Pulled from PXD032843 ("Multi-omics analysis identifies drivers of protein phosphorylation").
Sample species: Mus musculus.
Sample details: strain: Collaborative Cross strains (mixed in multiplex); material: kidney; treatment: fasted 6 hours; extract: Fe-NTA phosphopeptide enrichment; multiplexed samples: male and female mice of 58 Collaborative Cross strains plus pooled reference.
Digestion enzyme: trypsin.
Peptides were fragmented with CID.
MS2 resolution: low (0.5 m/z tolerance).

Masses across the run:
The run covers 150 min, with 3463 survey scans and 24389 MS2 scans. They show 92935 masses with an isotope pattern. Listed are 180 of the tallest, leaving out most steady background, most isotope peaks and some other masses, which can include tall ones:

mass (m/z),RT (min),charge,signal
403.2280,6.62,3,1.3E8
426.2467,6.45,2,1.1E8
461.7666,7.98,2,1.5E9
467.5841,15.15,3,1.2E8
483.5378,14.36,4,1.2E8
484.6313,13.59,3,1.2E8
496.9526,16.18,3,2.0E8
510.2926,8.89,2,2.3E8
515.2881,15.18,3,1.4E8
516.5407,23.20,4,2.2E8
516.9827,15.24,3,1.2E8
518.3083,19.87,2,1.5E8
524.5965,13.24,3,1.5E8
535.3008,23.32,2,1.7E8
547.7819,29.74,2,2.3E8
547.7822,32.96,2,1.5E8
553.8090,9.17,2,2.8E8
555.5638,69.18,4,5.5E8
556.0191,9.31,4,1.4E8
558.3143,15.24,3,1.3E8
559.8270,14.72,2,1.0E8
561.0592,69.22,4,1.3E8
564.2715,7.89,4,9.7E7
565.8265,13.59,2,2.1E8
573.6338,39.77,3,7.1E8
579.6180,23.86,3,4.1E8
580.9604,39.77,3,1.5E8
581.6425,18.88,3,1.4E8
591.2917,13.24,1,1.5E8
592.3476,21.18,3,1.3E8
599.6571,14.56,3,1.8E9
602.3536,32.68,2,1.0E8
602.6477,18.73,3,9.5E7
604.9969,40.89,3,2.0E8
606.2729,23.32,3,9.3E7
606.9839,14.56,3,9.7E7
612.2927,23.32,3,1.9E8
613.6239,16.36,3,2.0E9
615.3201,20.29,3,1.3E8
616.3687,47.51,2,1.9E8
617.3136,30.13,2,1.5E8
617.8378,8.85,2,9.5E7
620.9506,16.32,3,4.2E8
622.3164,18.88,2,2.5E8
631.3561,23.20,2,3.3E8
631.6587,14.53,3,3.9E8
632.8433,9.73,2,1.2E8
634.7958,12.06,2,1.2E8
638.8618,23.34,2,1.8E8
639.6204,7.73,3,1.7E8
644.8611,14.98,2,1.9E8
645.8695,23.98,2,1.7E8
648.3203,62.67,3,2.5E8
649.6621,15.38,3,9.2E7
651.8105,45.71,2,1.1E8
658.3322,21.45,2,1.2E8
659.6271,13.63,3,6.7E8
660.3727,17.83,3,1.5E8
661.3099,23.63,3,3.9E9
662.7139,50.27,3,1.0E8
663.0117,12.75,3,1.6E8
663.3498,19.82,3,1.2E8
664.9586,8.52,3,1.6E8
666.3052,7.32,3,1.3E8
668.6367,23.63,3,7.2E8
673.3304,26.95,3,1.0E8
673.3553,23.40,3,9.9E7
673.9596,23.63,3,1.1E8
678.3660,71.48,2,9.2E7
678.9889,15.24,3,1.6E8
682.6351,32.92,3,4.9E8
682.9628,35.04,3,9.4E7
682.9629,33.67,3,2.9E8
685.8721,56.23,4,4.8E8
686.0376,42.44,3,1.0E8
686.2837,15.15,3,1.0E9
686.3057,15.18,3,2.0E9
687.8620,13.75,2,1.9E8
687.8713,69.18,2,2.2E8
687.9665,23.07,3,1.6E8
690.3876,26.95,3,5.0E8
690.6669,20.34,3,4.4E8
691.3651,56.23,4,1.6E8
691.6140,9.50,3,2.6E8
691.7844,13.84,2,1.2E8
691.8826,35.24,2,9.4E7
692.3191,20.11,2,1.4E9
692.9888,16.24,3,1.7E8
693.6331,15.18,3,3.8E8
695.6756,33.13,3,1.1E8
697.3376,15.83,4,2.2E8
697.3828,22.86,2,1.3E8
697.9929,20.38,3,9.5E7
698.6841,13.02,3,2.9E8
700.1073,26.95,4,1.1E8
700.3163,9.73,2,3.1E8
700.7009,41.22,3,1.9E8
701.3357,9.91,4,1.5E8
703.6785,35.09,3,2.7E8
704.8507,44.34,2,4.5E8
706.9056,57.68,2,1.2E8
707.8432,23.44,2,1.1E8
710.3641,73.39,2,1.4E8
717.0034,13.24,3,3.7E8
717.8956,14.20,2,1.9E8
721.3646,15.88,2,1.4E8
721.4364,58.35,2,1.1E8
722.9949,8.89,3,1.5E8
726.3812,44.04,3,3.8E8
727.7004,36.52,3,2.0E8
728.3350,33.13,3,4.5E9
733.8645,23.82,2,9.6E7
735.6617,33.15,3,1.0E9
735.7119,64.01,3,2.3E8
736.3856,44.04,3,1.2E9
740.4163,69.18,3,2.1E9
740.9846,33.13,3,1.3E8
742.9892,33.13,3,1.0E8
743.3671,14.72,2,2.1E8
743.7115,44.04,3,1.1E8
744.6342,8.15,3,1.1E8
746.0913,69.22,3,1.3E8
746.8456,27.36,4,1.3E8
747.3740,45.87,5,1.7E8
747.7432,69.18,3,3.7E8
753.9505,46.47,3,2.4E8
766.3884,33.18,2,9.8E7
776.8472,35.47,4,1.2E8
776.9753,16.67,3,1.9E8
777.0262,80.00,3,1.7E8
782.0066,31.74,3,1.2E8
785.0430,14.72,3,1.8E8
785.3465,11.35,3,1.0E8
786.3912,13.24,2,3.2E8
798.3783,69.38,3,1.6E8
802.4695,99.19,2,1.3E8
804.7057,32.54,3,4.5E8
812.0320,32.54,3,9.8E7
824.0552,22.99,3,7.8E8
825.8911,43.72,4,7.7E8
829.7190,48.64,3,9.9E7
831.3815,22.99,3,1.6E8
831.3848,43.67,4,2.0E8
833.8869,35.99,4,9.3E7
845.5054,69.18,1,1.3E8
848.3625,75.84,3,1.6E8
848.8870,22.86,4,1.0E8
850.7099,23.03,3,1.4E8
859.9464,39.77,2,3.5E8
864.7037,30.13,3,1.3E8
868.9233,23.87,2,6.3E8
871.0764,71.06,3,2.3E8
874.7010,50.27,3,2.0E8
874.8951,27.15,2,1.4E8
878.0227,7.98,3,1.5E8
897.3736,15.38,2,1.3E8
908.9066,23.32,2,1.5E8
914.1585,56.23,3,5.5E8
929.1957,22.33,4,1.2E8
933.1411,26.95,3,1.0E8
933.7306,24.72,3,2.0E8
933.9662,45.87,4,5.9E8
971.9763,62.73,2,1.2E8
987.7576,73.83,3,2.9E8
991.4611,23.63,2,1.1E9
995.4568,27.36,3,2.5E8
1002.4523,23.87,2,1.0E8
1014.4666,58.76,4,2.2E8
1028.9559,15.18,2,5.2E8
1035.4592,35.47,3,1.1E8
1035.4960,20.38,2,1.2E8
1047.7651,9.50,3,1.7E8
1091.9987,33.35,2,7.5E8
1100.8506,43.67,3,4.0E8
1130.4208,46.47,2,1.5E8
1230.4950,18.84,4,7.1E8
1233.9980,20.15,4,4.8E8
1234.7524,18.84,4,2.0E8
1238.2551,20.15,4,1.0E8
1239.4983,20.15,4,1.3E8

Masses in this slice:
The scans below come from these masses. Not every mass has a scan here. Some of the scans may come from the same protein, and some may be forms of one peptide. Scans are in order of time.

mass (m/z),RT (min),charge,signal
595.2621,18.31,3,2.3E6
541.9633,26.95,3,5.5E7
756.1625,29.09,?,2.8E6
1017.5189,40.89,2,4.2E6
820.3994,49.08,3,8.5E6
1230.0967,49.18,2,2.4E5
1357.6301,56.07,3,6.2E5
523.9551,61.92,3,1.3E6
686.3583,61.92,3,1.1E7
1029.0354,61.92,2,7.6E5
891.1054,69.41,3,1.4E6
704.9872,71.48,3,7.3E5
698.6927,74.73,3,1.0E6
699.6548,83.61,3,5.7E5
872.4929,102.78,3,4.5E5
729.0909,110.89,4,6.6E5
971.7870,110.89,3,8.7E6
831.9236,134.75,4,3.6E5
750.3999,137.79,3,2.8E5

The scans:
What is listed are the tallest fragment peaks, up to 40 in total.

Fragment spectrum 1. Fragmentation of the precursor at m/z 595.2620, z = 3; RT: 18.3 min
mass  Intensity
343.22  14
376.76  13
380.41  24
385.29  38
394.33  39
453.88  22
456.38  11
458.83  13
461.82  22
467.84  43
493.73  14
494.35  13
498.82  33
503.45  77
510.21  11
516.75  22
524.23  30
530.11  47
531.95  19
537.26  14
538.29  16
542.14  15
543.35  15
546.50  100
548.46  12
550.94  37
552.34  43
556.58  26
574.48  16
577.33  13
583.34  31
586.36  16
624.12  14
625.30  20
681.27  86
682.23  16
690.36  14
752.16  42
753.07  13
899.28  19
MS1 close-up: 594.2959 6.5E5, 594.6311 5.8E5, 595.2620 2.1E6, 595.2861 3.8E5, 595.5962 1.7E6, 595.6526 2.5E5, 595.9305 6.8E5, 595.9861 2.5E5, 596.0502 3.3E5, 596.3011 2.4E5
Call: [+304.2071]-TGTGS[+79.9663]PFAGNS[+79.9663]PAR, 0.60; alternatively [+304.2071]-T[+79.9663]GTGSPFAGNS[+79.9663]PAR, 0.30; alternatively [+304.2071]-TGT[+79.9663]GSPFAGNS[+79.9663]PAR, 0.10
Localization is not certain.
Fragment ions (best match): y3 = 343.22; y4 = 510.21; y5 = 624.12; y6 = 681.27; y7 = 752.16; y7^2+ = 376.76; y8 = 899.28; y9^2+ = 498.82; b7^2+ = 516.75; b8^2+ = 552.34; y6-98 = 583.34; b7-98^2+ = 467.84; b8-98^2+ = 503.45; b8-18^2+ = 543.35; b9-98^2+ = 531.95; y6 M+1 = 682.23; y7 M+1 = 753.07

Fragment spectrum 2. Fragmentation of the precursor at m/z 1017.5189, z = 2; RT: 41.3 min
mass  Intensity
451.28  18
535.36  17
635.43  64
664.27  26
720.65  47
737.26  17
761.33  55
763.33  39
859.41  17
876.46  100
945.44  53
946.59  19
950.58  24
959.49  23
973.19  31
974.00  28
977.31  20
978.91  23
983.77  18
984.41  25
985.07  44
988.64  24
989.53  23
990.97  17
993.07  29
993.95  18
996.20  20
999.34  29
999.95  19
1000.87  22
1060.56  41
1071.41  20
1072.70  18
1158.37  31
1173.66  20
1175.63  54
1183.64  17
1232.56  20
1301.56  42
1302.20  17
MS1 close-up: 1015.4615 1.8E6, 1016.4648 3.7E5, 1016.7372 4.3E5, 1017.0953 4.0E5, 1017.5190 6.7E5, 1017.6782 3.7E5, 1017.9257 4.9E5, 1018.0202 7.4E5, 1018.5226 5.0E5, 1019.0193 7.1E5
Call: [+304.2071]-TEEVLSPDGS[+79.9663]PSK[+304.2071], 0.98
Fragment ions: y1 = 451.28; y3 = 635.43; y5 = 859.41; y7 = 1071.41; y8 = 1158.37; b2 = 535.36; b3 = 664.27; b4 = 763.33; b5 = 876.46; b7 = 1060.56; b8 = 1175.63; b9 = 1232.56; y5-98 = 761.33; y9-98 = 1173.66; b6-18 = 945.44; b10-98 = 1301.56; b6-18 M+1 = 946.59

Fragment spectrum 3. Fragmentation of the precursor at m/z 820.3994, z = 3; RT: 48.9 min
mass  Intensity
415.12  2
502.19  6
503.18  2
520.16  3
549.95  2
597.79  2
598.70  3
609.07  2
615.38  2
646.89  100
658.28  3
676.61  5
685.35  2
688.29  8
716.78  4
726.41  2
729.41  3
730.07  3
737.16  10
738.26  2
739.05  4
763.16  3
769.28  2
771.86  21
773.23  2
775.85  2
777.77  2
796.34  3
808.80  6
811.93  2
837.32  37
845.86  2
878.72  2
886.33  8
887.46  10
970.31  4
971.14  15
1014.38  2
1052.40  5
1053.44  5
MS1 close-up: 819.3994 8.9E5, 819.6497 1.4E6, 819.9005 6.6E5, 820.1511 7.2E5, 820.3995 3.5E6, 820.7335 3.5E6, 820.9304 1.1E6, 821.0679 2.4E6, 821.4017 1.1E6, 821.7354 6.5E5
Call: [+42.0106]-SSDTSPAVVTT[+79.9663]PPPPSMPHK[+304.2071], 0.75; alternatively [+42.0106]-SSDTSPAVVT[+79.9663]TPPPPSMPHK[+304.2071], 0.10
Localization is not certain.
Fragment ions (best match): y10^2+ = 737.16; y12^2+ = 837.32; b5 = 520.16; b7 = 688.29; b5-18 = 502.19; b8-18 = 769.28; b18-98^2+ = 887.46; y19-17^3+ or y19-18^3+ = 771.86; b5-18 M+1 = 503.18

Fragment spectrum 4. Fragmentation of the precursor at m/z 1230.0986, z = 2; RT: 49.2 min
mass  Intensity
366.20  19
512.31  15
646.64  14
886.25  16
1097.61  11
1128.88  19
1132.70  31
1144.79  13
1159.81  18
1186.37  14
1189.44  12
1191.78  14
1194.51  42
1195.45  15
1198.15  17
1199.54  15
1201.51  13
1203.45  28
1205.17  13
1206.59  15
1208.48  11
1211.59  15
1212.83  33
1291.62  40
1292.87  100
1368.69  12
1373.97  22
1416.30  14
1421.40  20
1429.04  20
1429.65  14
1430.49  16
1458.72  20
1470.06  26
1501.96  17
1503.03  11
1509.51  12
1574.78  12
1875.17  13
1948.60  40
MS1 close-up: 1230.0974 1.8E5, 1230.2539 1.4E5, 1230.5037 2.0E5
Call: [+42.0106]-SSDTSPAVVTT[+79.9663]PPPPSMPHK[+304.2071], 0.45; alternatively [+42.0106]-SSDTS[+79.9663]PAVVTTPPPPSMPHK[+304.2071], 0.15; alternatively [+42.0106]-S[+79.9663]SDTSPAVVTTPPPPSMPHK[+304.2071], 0.10; alternatively [+42.0106]-SS[+79.9663]DTSPAVVTTPPPPSMPHK[+304.2071], 0.05
Localization is not certain.
Fragment ions (best match): y7 = 1097.61; y8 = 1194.51; y9 = 1291.62; b9 = 886.25; y12-98 = 1574.78; b15-98 = 1458.72; y8 M+1 = 1195.45

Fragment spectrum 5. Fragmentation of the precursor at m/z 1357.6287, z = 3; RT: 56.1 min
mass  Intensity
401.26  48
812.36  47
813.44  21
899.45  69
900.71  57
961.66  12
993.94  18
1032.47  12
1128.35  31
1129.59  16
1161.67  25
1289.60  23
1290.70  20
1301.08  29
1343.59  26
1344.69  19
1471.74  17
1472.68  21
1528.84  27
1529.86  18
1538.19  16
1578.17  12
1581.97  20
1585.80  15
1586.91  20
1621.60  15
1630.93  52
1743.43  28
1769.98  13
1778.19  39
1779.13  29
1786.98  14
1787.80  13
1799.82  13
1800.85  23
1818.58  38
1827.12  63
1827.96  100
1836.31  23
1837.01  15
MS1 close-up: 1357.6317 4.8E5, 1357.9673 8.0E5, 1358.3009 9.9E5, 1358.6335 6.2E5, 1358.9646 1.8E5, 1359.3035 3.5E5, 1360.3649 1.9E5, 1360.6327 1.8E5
Call: [+304.2071]-QQGLDDAEQGSLSDDAAS[+79.9663]VSQIQSQTQSPQSVPER, 0.30; alternatively [+304.2071]-QQGLDDAEQGSLS[+79.9663]DDAASVSQIQSQTQSPQSVPER, 0.25; alternatively [+304.2071]-QQGLDDAEQGS[+79.9663]LSDDAASVSQIQSQTQSPQSVPER, 0.25; alternatively [+304.2071]-QQGLDDAEQGSLSDDAASVS[+79.9663]QIQSQTQSPQSVPER, 0.10
Localization is not certain.
Fragment ions (best match): y3 = 401.26; y7 = 812.36; y8 = 899.45; y10 = 1128.35; y12 = 1343.59; y13 = 1471.74; y16 = 1799.82; y16^2+ = 900.71; b7 = 1032.47; b8 = 1161.67; b9 = 1289.60; b22^2+ = 1301.08; b27^2+ = 1586.91; b32^2+ = 1836.31; b27-98^2+ = 1538.19; b32-98^2+ = 1786.98; b32-18^2+ = 1827.12; b27-18^2+ or b27-17^2+ = 1578.17; y7 M+1 = 813.44; b9 M+1 = 1290.70; y12 M+1 = 1344.69

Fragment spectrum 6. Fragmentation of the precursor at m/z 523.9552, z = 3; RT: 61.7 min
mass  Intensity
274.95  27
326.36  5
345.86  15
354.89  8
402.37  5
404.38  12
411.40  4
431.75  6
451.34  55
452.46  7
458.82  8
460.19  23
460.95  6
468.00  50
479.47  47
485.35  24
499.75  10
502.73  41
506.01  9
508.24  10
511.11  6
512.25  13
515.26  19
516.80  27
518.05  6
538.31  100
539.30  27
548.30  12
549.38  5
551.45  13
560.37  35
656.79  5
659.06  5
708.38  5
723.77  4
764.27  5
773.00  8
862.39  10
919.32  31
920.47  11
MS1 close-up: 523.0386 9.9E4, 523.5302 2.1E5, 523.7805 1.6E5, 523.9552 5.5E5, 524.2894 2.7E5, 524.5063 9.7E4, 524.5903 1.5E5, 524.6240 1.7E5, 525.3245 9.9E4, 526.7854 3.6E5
Call: [+304.2071]-VS[+79.9663]SGFGLSK[+304.2071], 0.50; alternatively [+304.2071]-VSS[+79.9663]GFGLSK[+304.2071], 0.45
Localization is not certain.
Fragment ions (best match): y1 = 451.34; y2 = 538.31; y3^2+ = 326.36; y4 = 708.38; y4^2+ = 354.89; b1 = 404.38; b5 = 862.39; b5^2+ = 431.75; b6 = 919.32; b6^2+ = 460.19; b7^2+ = 516.80; y4-18^2+ = 345.86; b6-98^2+ = 411.40; b7-98^2+ = 468.00; b8-18^2+ = 551.45; b7-18^2+ or b7-17^2+ = 508.24; b8^2+ or b3-98 = 560.37; y1 M+1 = 452.46; y2 M+1 = 539.30; b6 M+1 = 920.47

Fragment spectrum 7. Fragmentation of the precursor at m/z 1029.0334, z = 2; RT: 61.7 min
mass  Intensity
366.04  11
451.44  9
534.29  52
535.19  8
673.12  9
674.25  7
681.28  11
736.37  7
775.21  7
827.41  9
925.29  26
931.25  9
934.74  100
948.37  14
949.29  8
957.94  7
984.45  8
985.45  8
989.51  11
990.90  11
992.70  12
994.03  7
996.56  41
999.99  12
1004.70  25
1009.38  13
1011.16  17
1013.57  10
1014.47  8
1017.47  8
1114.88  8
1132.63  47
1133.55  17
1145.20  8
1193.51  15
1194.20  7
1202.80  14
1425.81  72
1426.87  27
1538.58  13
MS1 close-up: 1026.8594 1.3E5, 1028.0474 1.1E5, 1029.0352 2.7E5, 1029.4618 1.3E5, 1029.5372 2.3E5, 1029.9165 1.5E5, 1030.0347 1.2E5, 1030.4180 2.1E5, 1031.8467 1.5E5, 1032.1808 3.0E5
Call: [+304.2071]-C[+57.0215]S[+79.9663]PPVPSPLASEK[+304.2071], 0.90
Fragment ions: y1 = 451.44; y6 = 948.37; y8 = 1132.63; y11 = 1425.81; b5 = 925.29; y7-18 = 1017.47; b2-98 = 534.29; b5-98 = 827.41; b2-98 M+1 = 535.19; y6 M+1 = 949.29; y8 M+1 = 1133.55; y11 M+1 = 1426.87

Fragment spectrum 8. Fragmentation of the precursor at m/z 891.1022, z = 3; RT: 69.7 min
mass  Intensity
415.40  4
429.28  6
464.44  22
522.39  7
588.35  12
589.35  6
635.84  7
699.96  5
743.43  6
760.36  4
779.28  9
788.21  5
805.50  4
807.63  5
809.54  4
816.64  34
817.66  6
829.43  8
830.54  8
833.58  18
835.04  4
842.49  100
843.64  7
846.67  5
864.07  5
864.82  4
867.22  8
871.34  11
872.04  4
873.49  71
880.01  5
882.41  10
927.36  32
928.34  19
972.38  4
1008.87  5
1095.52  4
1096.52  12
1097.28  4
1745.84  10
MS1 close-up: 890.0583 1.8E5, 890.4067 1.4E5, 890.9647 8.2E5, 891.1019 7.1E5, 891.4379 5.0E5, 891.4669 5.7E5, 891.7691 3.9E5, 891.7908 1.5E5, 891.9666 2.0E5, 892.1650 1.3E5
Call: [+304.2071]-QSSTFGGADGGFSAGIPS[+79.9663]PDK[+304.2071], 0.80; alternatively [+304.2071]-QS[+79.9663]STFGGADGGFSAGIPSPDK[+304.2071], 0.05
Localization is not certain.
Fragment ions (best match): y5 = 927.36; y5^2+ = 464.44; b14^2+ = 788.21; y5-98 = 829.43; y5-98^2+ = 415.40; y15-18^2+ = 871.34; b12-18^2+ = 699.96; b13-18^2+ = 743.43; b16-18^2+ = 864.07; b14-18^2+ or b14-17^2+ = 779.28; y13^2+ or b15^2+ = 816.64; y5 M+1 = 928.34

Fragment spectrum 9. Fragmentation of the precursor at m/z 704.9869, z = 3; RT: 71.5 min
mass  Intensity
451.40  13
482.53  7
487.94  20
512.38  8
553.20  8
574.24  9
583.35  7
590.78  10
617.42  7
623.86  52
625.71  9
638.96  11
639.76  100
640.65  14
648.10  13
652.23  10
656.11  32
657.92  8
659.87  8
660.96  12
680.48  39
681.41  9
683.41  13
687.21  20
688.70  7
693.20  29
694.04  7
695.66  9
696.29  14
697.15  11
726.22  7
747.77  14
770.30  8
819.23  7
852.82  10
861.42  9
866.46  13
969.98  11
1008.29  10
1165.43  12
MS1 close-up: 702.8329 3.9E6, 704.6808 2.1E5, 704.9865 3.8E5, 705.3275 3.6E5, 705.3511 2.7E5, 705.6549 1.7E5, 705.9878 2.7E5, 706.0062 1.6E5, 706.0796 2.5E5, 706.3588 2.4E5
Call: [+304.2071]-AETWSLLS[+79.9663]DSTM[+15.9949]DTR, 0.60; alternatively [+304.2071]-AETWSLLSDS[+79.9663]TM[+15.9949]DTR, 0.15; alternatively [+304.2071]-AETWSLLSDSTM[+15.9949]DT[+79.9663]R, 0.05
Localization is not certain.
Fragment ions (best match): y6 = 726.22; y8 = 1008.29; b14^2+ = 969.98; y9-98^2+ = 512.38; b5-18 = 861.42; b10-98^2+ = 688.70; b12-18^2+ = 852.82

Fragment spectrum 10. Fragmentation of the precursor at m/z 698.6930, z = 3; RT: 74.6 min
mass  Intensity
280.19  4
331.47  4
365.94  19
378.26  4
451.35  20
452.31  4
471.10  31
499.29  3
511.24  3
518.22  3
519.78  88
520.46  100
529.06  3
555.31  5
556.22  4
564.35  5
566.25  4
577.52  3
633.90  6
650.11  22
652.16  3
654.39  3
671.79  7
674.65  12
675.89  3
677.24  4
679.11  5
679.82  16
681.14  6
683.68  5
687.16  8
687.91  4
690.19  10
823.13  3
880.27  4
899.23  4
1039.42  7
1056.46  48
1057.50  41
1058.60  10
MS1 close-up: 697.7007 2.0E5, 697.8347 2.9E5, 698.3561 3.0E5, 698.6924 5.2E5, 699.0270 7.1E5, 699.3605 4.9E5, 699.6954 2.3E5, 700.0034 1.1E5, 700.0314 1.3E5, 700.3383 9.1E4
Call: [+304.2071]-SFEDDSAPLS[+79.9663]PLK[+304.2071], 0.99
Fragment ions: y1 = 451.35; y2 = 564.35; y6^2+ = 519.78; y7^2+ = 555.31; b7 = 1056.46; b8^2+ = 577.52; b9^2+ = 633.90; y4-98^2+ = 365.94; y6-98^2+ or y5^2+ = 471.10; y1 M+1 = 452.31; b7 M+1 = 1057.50

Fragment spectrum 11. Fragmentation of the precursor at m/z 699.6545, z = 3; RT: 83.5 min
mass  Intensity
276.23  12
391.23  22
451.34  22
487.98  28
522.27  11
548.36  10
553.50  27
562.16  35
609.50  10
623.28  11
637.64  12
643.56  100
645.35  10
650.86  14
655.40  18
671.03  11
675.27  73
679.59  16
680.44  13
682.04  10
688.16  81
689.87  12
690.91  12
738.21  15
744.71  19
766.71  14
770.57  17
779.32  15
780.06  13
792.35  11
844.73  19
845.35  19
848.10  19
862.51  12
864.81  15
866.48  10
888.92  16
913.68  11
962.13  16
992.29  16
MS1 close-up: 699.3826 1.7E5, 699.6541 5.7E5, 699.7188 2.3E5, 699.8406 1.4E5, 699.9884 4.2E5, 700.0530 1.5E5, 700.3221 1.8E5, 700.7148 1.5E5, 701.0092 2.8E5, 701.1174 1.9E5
Call: [+304.2071]-AETWSLLS[+79.9663]DSTMDTR, 0.65; alternatively [+304.2071]-AETWSLLSDS[+79.9663]TMDTR, 0.20
Localization is not certain.
Fragment ions (best match): y2 = 276.23; y3 = 391.23; y4 = 522.27; y5 = 623.28; y8 = 992.29; b4 = 792.35; b14^2+ = 962.13; b9-98^2+ = 645.35; b13-98^2+ = 862.51; b7^2+ or y9^2+ = 553.50

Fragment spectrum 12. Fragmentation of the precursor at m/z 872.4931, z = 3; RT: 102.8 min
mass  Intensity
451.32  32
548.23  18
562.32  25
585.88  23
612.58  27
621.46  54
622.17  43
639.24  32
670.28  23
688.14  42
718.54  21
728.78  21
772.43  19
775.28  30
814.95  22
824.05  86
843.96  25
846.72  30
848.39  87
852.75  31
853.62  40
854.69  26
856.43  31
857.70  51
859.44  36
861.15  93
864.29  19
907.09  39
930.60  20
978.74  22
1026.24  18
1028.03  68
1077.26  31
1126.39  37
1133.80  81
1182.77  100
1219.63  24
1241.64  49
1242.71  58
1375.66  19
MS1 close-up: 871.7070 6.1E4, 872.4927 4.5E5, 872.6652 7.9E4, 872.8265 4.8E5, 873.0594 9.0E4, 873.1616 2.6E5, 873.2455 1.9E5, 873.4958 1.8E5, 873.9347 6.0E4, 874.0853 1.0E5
Call: [+304.2071]-RPIPISTTAPPIQS[+79.9663]PLPVIPH, 0.90
Fragment ions: y5 = 562.32; y7 = 772.43; y11^2+ = 639.24; y12^2+ = 688.14; b8^2+ = 585.88; b9 = 1241.64; b9^2+ = 621.46; b10^2+ = 670.28; b11^2+ = 718.54; b12^2+ = 775.28; b16^2+ = 1028.03; b16-98^2+ = 978.74

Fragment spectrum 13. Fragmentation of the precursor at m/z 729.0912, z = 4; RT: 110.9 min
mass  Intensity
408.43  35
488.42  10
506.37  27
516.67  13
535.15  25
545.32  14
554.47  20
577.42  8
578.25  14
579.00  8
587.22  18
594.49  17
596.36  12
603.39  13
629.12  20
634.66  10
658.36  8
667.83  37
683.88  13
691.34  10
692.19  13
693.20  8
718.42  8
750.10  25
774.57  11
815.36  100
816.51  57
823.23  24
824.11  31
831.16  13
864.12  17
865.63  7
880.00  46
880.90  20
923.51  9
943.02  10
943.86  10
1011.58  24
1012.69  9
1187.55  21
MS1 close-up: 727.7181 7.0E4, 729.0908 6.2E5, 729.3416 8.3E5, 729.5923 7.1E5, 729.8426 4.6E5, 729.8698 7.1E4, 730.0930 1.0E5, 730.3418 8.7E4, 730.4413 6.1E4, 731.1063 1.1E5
Call: [+304.2071]-TC[+57.0215]DS[+79.9663]PQNPVDFISGPVPDSPFPR, 0.85
Fragment ions: y5 = 603.39; y6 = 718.42; y7 = 815.36; y7^2+ = 408.43; y9 = 1011.58; y9^2+ = 506.37; y11^2+ = 578.25; y16^2+ = 864.12; b7 = 1187.55; b12^2+ = 880.00; b13^2+ = 923.51; b11-98^2+ = 774.57; b12-98^2+ = 831.16; b14-18^2+ = 943.02; y7 M+1 = 816.51; y9 M+1 = 1012.69

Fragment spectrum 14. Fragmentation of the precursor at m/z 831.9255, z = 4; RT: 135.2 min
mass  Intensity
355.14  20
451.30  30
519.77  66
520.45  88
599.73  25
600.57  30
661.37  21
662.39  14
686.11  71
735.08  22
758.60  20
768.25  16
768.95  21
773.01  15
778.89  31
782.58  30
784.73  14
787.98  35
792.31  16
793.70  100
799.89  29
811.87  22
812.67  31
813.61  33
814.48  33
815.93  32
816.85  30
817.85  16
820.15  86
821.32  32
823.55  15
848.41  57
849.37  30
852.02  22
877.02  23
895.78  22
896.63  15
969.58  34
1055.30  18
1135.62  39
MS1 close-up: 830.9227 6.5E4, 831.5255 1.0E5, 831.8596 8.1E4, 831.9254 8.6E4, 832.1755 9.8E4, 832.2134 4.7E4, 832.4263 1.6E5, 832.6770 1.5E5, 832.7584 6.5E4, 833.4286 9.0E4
Call: [+304.2071]-SDVEIPATVTAFSFEDDSAPLS[+79.9663]PLK[+304.2071], 0.85
Fragment ions: y1 = 451.30; y3 = 661.37; y6^2+ = 519.77; y12^2+ = 852.02; y13^2+ = 895.78; y16^2+ = 1055.30; b5 = 848.41; b12^2+ = 768.25; b13^2+ = 811.87; b5 M+1 = 849.37

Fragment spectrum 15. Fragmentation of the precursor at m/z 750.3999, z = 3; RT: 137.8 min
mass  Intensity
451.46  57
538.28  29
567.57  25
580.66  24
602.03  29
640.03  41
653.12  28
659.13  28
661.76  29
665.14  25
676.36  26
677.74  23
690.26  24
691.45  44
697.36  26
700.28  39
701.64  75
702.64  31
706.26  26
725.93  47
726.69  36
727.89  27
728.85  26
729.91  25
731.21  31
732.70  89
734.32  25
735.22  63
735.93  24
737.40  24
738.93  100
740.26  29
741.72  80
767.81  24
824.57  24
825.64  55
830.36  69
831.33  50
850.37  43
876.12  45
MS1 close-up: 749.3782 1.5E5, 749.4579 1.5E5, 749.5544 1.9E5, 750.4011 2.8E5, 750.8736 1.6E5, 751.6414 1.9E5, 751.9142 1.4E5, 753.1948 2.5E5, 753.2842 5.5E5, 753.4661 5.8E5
Call: [+304.2071]-VAIIEPGFFLTGVTS[+79.9663]SAR, 0.45; alternatively [+304.2071]-VAIIEPGFFLTGVTSS[+79.9663]AR, 0.20; alternatively [+304.2071]-VAIIEPGFFLTGVT[+79.9663]SSAR, 0.15
Localization is not certain.
Fragment ions (best match): y6 = 700.28; y12^2+ = 661.76; b5 = 830.36; b9^2+ = 640.03; y7-17 = 740.26

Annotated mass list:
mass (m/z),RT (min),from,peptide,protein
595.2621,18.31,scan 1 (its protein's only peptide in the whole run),[+304.2071]-TGTGS[+79.9663]PFAGNS[+79.9663]PAR (site uncertain),Zc3h4 (rests on one peptide)
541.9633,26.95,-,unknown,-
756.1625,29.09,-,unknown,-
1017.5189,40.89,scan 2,[+304.2071]-TEEVLSPDGS[+79.9663]PSK[+304.2071],Add3
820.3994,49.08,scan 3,[+42.0106]-SSDTSPAVVTT[+79.9663]PPPPSMPHK[+304.2071] (site uncertain),Add3
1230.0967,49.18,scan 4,[+42.0106]-SSDTSPAVVTT[+79.9663]PPPPSMPHK[+304.2071] (only a guess),"Add3, if the peptide is right"
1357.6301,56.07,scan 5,[+304.2071]-QQGLDDAEQGSLSDDAAS[+79.9663]VSQIQSQTQSPQSVPER (site uncertain),Add3
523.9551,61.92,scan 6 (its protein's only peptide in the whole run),[+304.2071]-VS[+79.9663]SGFGLSK[+304.2071] (site uncertain),Wdfy3 (rests on one peptide)
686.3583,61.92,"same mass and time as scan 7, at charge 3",[+304.2071]-C[+57.0215]S[+79.9663]PPVPSPLASEK[+304.2071],Usp10
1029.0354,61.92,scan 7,[+304.2071]-C[+57.0215]S[+79.9663]PPVPSPLASEK[+304.2071],Usp10
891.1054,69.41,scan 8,[+304.2071]-QSSTFGGADGGFSAGIPS[+79.9663]PDK[+304.2071] (site uncertain),Uvrag
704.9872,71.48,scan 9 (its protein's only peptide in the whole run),[+304.2071]-AETWSLLS[+79.9663]DSTM[+15.9949]DTR (site uncertain),Dysf (or a close relative) (rests on one peptide)
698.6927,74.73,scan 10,[+304.2071]-SFEDDSAPLS[+79.9663]PLK[+304.2071],Add3
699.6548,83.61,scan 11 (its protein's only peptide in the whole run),[+304.2071]-AETWSLLS[+79.9663]DSTMDTR (site uncertain),Dysf (or a close relative) (rests on one peptide)
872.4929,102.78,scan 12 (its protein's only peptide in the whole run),[+304.2071]-RPIPISTTAPPIQS[+79.9663]PLPVIPH,Ldb3 (rests on one peptide)
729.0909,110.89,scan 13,[+304.2071]-TC[+57.0215]DS[+79.9663]PQNPVDFISGPVPDSPFPR,Usp10
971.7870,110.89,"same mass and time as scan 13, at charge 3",[+304.2071]-TC[+57.0215]DS[+79.9663]PQNPVDFISGPVPDSPFPR,Usp10
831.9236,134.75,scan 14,[+304.2071]-SDVEIPATVTAFSFEDDSAPLS[+79.9663]PLK[+304.2071],Add3
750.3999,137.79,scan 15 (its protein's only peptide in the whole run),[+304.2071]-VAIIEPGFFLTGVTS[+79.9663]SAR (site uncertain),Rdh16 (rests on one peptide)

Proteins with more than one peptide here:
- Scans 2, 3, 5, 10 and 14: 5 peptides of Gamma-adducin (Add3, Q9QYB5). These scans cover residues 2-21, 402-426, 573-607 and 668-680 of its 706 residues. Scan 4 may belong here too.
- Scans 7 and 13: 2 peptides of Ubiquitin carboxyl-terminal hydrolase 10 (Usp10, P52479). These scans cover residues 205-227 and 358-370 of its 792 residues.